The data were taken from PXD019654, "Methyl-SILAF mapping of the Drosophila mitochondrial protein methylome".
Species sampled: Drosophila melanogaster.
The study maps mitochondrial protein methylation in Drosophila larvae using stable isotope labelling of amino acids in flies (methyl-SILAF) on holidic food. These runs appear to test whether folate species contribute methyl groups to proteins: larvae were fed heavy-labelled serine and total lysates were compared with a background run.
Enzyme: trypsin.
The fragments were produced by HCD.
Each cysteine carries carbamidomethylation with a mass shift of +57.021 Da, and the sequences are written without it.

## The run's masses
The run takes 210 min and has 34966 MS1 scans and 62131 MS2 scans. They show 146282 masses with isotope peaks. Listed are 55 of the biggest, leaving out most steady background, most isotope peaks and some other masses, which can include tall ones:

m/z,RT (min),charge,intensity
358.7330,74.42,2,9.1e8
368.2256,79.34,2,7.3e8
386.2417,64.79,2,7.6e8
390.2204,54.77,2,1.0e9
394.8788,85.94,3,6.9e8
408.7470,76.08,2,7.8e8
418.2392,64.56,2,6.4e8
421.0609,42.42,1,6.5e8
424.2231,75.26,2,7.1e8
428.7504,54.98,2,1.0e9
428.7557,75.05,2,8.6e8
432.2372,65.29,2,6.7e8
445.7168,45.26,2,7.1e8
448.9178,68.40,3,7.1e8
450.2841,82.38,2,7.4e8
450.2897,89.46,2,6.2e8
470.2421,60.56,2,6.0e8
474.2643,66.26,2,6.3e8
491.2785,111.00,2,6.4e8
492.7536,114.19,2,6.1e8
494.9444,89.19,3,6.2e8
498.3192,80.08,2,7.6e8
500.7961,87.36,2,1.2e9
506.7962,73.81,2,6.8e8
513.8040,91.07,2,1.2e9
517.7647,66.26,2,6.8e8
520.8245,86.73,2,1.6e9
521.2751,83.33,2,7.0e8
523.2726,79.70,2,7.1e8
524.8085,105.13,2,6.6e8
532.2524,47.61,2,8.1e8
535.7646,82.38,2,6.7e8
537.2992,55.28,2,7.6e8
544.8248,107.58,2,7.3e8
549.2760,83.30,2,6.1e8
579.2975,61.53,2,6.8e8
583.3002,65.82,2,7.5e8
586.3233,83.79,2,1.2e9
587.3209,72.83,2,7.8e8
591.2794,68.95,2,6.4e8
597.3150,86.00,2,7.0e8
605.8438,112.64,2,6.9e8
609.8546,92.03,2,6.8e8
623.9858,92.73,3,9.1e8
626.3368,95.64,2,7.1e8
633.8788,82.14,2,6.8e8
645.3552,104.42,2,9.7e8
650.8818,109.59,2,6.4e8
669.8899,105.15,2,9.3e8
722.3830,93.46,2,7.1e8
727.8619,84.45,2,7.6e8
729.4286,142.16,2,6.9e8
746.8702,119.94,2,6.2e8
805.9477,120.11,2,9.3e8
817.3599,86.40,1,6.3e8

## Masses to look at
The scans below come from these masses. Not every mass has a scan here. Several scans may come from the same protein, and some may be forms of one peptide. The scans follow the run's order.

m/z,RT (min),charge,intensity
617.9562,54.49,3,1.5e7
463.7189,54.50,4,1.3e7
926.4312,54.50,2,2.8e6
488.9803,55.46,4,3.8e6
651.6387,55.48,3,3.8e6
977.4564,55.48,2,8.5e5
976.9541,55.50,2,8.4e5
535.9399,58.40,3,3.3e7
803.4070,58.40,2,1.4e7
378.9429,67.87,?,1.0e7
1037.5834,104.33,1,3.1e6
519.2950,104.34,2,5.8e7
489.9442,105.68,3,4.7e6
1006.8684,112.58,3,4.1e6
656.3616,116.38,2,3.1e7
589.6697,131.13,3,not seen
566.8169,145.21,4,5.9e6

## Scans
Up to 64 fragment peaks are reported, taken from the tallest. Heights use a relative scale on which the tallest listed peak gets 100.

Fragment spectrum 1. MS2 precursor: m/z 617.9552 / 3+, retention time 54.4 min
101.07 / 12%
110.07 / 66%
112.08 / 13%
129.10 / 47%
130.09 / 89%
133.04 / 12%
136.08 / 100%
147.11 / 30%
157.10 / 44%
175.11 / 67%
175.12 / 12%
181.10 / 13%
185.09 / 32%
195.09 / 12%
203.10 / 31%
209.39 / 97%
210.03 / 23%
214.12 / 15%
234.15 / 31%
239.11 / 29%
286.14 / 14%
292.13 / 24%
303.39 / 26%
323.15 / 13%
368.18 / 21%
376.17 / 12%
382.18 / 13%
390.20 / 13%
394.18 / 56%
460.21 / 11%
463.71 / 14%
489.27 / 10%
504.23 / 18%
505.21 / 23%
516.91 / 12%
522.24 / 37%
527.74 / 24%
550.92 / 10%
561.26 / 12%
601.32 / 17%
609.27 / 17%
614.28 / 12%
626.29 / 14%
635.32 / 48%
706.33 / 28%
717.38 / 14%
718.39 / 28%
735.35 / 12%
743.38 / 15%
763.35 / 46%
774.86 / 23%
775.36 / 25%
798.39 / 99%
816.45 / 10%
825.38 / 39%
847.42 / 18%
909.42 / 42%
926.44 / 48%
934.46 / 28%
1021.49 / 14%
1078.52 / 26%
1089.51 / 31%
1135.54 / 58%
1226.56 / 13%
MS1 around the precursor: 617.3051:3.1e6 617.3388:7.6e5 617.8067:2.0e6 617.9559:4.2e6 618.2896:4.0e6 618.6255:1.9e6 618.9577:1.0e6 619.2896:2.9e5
Putative IDs:
* TTTHGQHYQYLQCSK: confident
Marked peaks:
  101.07 imm Q
  110.07 imm H
  129.10 y(1)-18
  130.09 y(1)-17
  133.04 imm C(cam)
  136.08 imm Y
  147.11 y(1)
  175.11 a(2)
  185.09 b(2)-18
  195.09 internal HG
  203.10 b(2)
  234.15 y(2)
  239.11 internal TH
  286.14 b(3)-18
  292.13 internal YQ
  323.15 internal HGQ
  376.17 y(3)-18
  382.18 b(7)^2
  394.18 y(3)
  460.21 internal HGQH
  463.71 b(8)^2
  504.23 y(4)-18
  505.21 y(4)-17
  516.91 y(12)^3
  522.24 y(4)
  527.74 b(9)^2
  609.27 b(10)^2
  626.29 b(6)
  635.32 y(5)
  706.33 y(11)^2
  735.35 a(7)
  763.35 b(7)
  774.86 y(12)^2
  775.36 y(12)^2+i
  798.39 y(6)
  825.38 y(13)^2
  909.42 y(7)-17
  926.44 y(7)
  1089.51 y(8)
  1226.56 y(9)

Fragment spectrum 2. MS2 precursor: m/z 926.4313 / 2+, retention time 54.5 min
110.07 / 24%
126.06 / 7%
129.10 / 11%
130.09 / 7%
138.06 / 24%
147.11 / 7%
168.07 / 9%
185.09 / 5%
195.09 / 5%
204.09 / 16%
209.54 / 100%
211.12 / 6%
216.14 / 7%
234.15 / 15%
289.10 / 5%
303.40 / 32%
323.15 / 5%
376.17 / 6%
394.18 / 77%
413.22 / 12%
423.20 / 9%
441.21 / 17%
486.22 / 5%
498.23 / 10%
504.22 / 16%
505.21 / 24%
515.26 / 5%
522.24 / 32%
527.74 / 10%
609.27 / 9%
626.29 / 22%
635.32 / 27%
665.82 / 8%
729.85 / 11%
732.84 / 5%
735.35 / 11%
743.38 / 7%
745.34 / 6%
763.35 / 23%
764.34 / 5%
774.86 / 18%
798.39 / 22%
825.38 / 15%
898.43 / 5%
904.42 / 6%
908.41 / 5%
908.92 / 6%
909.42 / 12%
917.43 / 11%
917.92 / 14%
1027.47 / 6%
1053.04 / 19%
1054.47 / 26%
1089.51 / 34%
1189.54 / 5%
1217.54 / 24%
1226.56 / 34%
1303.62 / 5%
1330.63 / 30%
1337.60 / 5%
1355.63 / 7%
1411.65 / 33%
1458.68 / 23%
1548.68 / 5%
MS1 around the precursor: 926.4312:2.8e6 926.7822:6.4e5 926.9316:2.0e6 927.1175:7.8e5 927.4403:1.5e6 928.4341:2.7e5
The same neutral mass as scan 1, at another charge and at about the same time. Recurring here: scan 1's y(3), y(4), y(5), y(6), y(8), y(9), y(12)^2 and y(13)^2.
Putative IDs:
* TTTHGQHYQYLQCSK: confident
Marked peaks:
  110.07 imm H
  129.10 y(1)-18
  130.09 y(1)-17
  147.11 y(1)
  185.09 b(2)-18
  195.09 internal HG
  216.14 y(2)-18
  234.15 y(2)
  289.10 internal QC
  323.15 internal HGQ
  376.17 y(3)-18
  394.18 y(3)
  413.22 a(4)
  423.20 b(4)-18
  441.21 b(4)
  498.23 b(5)
  504.22 y(4)-18
  505.21 y(4)-17
  522.24 y(4)
  527.74 b(9)^2
  609.27 b(10)^2
  626.29 b(6)
  635.32 y(5)
  665.82 b(11)^2
  729.85 b(12)^2
  735.35 a(7)
  745.34 b(7)-18
  763.35 b(7)
  774.86 y(12)^2
  798.39 y(6)
  825.38 y(13)^2
  908.41 b(8)-18
  909.42 y(7)-17
  917.43 p-18^2
  917.92 p-17^2
  1054.47 b(9)
  1089.51 y(8)
  1189.54 a(10)
  1217.54 b(10)
  1226.56 y(9)
  1330.63 b(11)
  1337.60 y(10)-17
  1411.65 y(11)
  1458.68 b(12)

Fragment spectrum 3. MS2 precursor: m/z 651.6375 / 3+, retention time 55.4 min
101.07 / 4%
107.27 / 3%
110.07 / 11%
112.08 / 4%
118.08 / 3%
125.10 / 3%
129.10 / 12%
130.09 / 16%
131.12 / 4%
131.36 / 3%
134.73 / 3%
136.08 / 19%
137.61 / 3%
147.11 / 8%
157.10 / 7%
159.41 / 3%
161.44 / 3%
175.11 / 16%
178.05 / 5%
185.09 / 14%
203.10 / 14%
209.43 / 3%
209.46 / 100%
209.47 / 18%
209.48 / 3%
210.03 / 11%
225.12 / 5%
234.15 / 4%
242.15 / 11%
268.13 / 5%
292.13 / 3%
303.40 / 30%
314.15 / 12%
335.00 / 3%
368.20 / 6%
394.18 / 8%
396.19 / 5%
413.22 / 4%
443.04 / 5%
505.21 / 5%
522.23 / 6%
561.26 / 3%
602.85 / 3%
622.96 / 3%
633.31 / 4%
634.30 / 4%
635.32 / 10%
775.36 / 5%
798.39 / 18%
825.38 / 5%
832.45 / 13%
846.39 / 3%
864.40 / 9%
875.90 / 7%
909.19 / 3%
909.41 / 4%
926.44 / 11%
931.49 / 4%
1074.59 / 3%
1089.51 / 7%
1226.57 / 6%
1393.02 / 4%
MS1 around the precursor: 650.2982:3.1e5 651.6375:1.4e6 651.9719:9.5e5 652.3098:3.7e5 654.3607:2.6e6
Against scan 2, this peptide measures about 101.04 Da heavier. The peaks in common include scan 2's y(2), y(3), y(4), y(5), y(6), y(8), y(9) and y(13)^2. Moved by the same mass: scan 2's b(7) to 864.40 (b(8) here).
Putative IDs:
* TTTTHGQHYQYLQCSK: confident
Marked peaks:
  101.07 imm Q
  110.07 imm H
  129.10 y(1)-18
  130.09 y(1)-17
  136.08 imm Y
  147.11 y(1)
  175.11 a(2)
  185.09 b(2)-18
  203.10 b(2)
  234.15 y(2)
  394.18 y(3)
  505.21 y(4)-17
  522.23 y(4)
  635.32 y(5)
  798.39 y(6)
  825.38 y(13)^2
  846.39 b(8)-18
  864.40 b(8)
  875.90 y(14)^2
  909.41 y(7)-17
  926.44 y(7)
  1089.51 y(8)
  1226.57 y(9)

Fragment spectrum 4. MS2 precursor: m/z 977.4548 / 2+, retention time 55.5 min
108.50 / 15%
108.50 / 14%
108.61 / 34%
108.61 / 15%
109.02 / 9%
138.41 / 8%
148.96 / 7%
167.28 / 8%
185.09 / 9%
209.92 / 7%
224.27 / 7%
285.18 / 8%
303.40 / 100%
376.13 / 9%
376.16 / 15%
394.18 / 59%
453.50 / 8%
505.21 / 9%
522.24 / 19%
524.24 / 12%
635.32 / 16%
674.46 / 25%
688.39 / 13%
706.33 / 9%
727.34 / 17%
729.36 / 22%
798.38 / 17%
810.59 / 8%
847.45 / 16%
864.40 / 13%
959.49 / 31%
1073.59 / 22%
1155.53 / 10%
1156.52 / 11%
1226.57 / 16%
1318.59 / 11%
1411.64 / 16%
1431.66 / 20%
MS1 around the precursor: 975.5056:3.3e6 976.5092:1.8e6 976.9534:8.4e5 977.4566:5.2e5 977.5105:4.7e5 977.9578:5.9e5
Putative IDs:
* TTTTHGQHYQYLQCSK isolated at M+1: fairly confident
Marked peaks:
  185.09 b(2)-18
  376.13 internal QCS
  376.16 y(3)-18
  394.18 y(3)
  505.21 y(4)-17
  522.24 y(4)
  524.24 b(5)-18
  635.32 y(5)
  706.33 y(11)^2
  727.34 b(7)
  798.38 y(6)
  864.40 b(8)
  1155.53 b(10)
  1226.57 y(9)
  1318.59 b(11)
  1411.64 y(11)
  1431.66 b(12)

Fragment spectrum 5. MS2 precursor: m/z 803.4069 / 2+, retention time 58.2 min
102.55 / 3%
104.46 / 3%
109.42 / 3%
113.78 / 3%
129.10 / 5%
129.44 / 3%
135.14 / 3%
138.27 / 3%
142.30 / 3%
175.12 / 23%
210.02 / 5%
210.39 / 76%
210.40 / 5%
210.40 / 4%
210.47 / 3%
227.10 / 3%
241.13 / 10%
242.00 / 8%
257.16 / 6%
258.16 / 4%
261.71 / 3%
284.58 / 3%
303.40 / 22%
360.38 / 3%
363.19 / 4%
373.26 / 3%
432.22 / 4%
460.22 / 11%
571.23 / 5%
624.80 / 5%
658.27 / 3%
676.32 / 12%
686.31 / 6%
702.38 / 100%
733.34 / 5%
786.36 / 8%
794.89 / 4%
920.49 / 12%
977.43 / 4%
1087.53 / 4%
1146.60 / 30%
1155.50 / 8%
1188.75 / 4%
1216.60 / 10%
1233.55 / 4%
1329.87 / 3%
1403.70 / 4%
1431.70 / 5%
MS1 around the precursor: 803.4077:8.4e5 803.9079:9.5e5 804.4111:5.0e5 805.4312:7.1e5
Putative IDs:
* SDTRPEYQQQVVR: confident
Marked peaks:
  175.12 y(1)
  227.10 internal PE
  257.16 y(2)-17
  258.16 internal TR
  373.26 y(3)
  432.22 a(4)
  460.22 b(4)
  686.31 b(6)
  702.38 y(11)^2
  794.89 p-17^2
  920.49 y(7)
  977.43 b(8)
  1146.60 y(9)
  1233.55 b(10)
  1403.70 a(12)
  1431.70 b(12)

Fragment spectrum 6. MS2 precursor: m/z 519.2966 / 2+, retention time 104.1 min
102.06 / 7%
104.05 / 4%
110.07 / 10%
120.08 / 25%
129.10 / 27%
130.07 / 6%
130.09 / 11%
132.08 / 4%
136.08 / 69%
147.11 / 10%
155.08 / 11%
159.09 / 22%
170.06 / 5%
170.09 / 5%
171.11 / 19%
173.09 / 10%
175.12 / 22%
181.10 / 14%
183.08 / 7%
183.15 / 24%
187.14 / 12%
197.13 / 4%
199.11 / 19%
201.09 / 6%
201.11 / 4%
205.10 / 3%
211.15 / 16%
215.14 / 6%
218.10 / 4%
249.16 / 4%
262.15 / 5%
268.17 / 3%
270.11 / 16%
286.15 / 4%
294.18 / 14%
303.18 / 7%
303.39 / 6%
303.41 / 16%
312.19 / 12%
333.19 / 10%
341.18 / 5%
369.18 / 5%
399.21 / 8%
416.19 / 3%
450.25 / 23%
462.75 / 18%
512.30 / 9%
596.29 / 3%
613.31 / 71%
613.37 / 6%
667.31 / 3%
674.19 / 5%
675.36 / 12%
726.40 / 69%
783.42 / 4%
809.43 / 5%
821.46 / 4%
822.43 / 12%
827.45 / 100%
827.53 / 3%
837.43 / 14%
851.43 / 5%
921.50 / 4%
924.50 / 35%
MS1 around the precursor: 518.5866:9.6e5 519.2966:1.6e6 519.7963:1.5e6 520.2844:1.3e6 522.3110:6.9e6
Putative IDs:
* LPTLYFQR: confident
Marked peaks:
  120.08 imm F
  136.08 imm Y
  171.11 internal PT-28
  175.12 y(1)
  181.10 internal PT-18
  183.15 a(2)
  187.14 internal TL-28
  197.13 internal TL-18
  199.11 internal PT
  211.15 b(2)
  215.14 internal TL
  286.15 y(2)-17
  294.18 b(3)-18
  303.18 y(2)
  312.19 b(3)
  450.25 y(3)
  462.75 y(7)^2
  596.29 y(4)-17
  613.31 y(4)
  726.40 y(5)
  809.43 y(6)-18
  827.45 y(6)
  924.50 y(7)

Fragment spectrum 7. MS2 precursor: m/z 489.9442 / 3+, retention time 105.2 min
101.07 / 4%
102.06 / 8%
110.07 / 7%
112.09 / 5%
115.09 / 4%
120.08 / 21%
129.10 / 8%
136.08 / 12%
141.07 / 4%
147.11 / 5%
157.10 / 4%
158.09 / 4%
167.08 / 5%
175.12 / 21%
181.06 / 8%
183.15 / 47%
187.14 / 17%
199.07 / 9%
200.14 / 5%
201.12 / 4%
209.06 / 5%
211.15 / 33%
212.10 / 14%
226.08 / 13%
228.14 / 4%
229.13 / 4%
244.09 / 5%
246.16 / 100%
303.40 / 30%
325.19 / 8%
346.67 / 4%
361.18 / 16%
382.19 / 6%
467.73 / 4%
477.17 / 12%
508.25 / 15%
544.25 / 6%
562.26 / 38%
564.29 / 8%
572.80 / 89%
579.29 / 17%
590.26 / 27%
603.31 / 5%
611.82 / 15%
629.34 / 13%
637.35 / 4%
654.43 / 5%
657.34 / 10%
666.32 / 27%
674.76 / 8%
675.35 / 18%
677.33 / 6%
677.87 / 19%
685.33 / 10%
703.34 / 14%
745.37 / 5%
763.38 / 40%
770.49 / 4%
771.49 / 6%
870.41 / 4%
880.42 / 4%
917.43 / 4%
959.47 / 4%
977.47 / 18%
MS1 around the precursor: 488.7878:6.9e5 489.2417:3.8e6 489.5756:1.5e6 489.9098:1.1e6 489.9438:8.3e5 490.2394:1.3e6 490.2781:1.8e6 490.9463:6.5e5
Putative IDs:
* LPIPLLENSCRR: confident
Marked peaks:
  102.06 imm E
  112.09 imm R-17
  158.09 y(1)-17
  175.12 y(1)
  183.15 a(2)
  211.15 b(2)
  346.67 y(5)^2
  467.73 y(7)^2
  564.29 y(9)-17^2
  572.80 y(9)^2
  629.34 y(10)^2
  677.87 y(11)^2
  917.43 y(7)-17

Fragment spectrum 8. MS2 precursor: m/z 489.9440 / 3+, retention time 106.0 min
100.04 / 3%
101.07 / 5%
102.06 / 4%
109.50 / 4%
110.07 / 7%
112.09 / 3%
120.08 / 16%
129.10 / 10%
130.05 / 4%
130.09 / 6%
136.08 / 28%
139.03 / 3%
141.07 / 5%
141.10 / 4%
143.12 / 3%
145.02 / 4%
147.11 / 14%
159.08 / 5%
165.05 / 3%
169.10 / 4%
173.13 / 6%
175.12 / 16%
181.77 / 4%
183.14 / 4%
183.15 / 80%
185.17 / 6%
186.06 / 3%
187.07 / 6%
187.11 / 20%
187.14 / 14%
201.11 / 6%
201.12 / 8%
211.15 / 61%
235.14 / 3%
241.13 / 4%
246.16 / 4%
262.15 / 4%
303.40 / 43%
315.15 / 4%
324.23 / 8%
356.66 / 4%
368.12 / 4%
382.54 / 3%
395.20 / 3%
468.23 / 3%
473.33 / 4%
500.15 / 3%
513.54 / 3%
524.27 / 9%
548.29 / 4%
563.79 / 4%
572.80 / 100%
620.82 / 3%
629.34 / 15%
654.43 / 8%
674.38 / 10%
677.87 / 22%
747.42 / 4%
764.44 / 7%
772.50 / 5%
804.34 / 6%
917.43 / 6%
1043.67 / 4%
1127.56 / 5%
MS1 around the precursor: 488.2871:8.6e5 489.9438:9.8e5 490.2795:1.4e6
The same precursor as scan 7. Shared peaks include scan 7's b(2), y(1), y(9)^2, y(10)^2 and y(11)^2.
Putative IDs:
* LPIPLLENSCRR: fairly confident
Marked peaks:
  102.06 imm E
  112.09 imm R-17
  175.12 y(1)
  183.15 a(2)
  211.15 b(2)
  324.23 b(3)
  524.27 y(8)^2
  563.79 y(9)-18^2
  572.80 y(9)^2
  620.82 y(10)-17^2
  629.34 y(10)^2
  677.87 y(11)^2
  804.34 y(6)-17
  917.43 y(7)-17
  1127.56 y(9)-17

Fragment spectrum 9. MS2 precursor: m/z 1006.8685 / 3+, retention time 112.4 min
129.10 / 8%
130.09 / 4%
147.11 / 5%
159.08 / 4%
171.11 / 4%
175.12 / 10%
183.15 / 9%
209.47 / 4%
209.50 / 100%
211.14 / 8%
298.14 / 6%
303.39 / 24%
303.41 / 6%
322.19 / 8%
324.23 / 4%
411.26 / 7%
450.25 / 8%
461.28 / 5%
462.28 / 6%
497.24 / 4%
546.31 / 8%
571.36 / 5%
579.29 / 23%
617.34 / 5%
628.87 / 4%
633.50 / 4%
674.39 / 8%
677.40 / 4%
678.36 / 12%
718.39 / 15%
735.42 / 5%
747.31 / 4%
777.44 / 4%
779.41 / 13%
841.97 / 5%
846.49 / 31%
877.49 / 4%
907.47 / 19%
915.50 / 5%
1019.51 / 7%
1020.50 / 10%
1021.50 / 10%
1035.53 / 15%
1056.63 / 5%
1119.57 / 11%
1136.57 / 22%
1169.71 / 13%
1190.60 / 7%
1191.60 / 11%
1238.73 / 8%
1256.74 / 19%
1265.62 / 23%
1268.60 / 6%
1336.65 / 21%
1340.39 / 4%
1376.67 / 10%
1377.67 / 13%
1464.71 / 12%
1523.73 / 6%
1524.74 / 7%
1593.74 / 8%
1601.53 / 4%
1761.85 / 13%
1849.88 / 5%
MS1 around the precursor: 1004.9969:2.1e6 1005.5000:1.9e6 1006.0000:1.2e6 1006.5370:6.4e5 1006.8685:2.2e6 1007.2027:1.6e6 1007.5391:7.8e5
Putative IDs:
* RFLEATKPLLSPAEQAETQQTVEQFR isolated at M+1: confident
Marked peaks:
  175.12 y(1)
  183.15 internal PL-28
  211.14 internal PL
  298.14 internal PAE
  322.19 y(2)
  324.23 internal PLL
  411.26 internal PLLS
  450.25 y(3)
  497.24 internal PAEQA
  546.31 b(4)
  579.29 y(4)
  617.34 b(5)
  628.87 b(11)^2
  677.40 b(12)^2
  678.36 y(5)
  718.39 b(6)
  777.44 b(14)^2
  779.41 y(6)
  846.49 b(7)
  907.47 y(7)
  1035.53 y(8)
  1056.63 b(9)
  1136.57 y(9)
  1169.71 b(10)
  1238.73 b(11)-18
  1256.74 b(11)
  1265.62 y(10)
  1336.65 y(11)
  1464.71 y(12)
  1761.85 y(15)

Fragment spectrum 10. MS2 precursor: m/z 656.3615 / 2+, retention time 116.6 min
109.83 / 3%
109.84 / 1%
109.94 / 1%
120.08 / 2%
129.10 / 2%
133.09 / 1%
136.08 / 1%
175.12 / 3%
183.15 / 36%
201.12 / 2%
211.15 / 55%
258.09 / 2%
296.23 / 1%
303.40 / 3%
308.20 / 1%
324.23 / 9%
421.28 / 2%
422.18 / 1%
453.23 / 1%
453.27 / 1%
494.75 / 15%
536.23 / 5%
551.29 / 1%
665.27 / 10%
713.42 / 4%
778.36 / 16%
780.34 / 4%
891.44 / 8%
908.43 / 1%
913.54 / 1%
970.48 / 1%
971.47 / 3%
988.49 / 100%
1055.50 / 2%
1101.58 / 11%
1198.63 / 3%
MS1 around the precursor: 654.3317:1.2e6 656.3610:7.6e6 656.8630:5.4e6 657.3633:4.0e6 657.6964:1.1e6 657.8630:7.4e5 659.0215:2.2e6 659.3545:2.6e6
Compared with scan 8, the neutral mass is about 156.10 Da lighter. Recurring here: scan 8's b(2), b(3) and y(1). Moved by the same mass, divided by the ion's charge: that scan's y(9)^2 to 494.75 (y(8)^2 here), y(10)^2 to 551.29 (y(9)^2 here).
Putative IDs:
* LPIPLLENSCR: confident
Marked peaks:
  175.12 y(1)
  183.15 a(2)
  211.15 b(2)
  296.23 a(3)
  308.20 internal PIP
  324.23 b(3)
  421.28 b(4)
  422.18 y(3)
  453.27 internal PLLE
  494.75 y(8)^2
  536.23 y(4)
  551.29 y(9)^2
  665.27 y(5)
  778.36 y(6)
  891.44 y(7)
  970.48 y(8)-18
  971.47 y(8)-17
  988.49 y(8)
  1101.58 y(9)
  1198.63 y(10)

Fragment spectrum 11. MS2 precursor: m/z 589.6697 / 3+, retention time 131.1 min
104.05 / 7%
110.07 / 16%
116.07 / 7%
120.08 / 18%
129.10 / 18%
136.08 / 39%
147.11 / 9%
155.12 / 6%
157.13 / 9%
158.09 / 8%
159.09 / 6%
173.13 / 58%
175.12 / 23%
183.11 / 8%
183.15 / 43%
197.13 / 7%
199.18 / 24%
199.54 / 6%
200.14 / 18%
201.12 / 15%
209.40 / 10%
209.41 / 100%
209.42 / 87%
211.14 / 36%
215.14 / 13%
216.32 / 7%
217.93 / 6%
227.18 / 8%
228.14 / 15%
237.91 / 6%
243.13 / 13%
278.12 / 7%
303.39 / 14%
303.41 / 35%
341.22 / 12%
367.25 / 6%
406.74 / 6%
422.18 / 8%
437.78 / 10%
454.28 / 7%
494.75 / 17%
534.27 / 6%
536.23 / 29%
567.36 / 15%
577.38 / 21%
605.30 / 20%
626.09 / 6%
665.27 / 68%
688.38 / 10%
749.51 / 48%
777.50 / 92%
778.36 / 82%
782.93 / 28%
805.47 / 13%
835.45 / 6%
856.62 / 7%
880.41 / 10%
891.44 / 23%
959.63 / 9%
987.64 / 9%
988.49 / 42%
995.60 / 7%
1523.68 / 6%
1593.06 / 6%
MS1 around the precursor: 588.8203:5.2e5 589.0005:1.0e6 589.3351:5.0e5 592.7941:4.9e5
Putative IDs:
* SLPRLPIPLLENSCR isolated at M+2: confident
Marked peaks:
  158.09 y(1)-17
  173.13 a(2)
  175.12 y(1)
  183.11 b(2)-18
  183.15 internal LP-28
  199.18 internal LL-28
  201.12 b(2)
  211.14 internal LP
  215.14 internal LE-28
  227.18 internal LL
  243.13 internal LE
  367.25 internal LPR
  422.18 y(3)
  437.78 b(8)^2
  454.28 b(4)
  494.75 y(8)^2
  536.23 y(4)
  567.36 b(5)
  577.38 internal PRLPI
  665.27 y(5)
  749.51 a(7)
  777.50 b(7)
  778.36 y(6)
  782.93 y(13)^2
  891.44 y(7)
  987.64 b(9)
  988.49 y(8)

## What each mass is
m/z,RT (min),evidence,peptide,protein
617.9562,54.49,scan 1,TTTHGQHYQYLQCSK,CPT2
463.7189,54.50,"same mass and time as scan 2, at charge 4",TTTHGQHYQYLQCSK,CPT2
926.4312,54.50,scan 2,TTTHGQHYQYLQCSK,CPT2
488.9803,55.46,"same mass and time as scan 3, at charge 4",TTTTHGQHYQYLQCSK,CPT2
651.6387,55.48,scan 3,TTTTHGQHYQYLQCSK,CPT2
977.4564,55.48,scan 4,TTTTHGQHYQYLQCSK isolated at M+1,CPT2
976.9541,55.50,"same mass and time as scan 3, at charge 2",TTTTHGQHYQYLQCSK,CPT2
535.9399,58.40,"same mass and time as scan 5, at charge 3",SDTRPEYQQQVVR,a variant or close relative of CPT2
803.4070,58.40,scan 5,SDTRPEYQQQVVR,a variant or close relative of CPT2
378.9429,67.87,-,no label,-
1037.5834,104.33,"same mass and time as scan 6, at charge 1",LPTLYFQR,CPT2
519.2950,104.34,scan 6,LPTLYFQR,CPT2
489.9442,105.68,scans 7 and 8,LPIPLLENSCRR,CPT2
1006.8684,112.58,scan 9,RFLEATKPLLSPAEQAETQQTVEQFR isolated at M+1,CPT2 (or a close relative)
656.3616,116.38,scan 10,LPIPLLENSCR,CPT2
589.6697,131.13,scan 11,SLPRLPIPLLENSCR isolated at M+2,CPT2
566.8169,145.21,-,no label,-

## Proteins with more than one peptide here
- Scans 1, 2, 3, 4, 5, 6, 7, 8, 9, 10 and 11: 8 peptides of Carnitine palmitoyltransferase 2 (CPT2, Q9VZW7) or of its close relatives.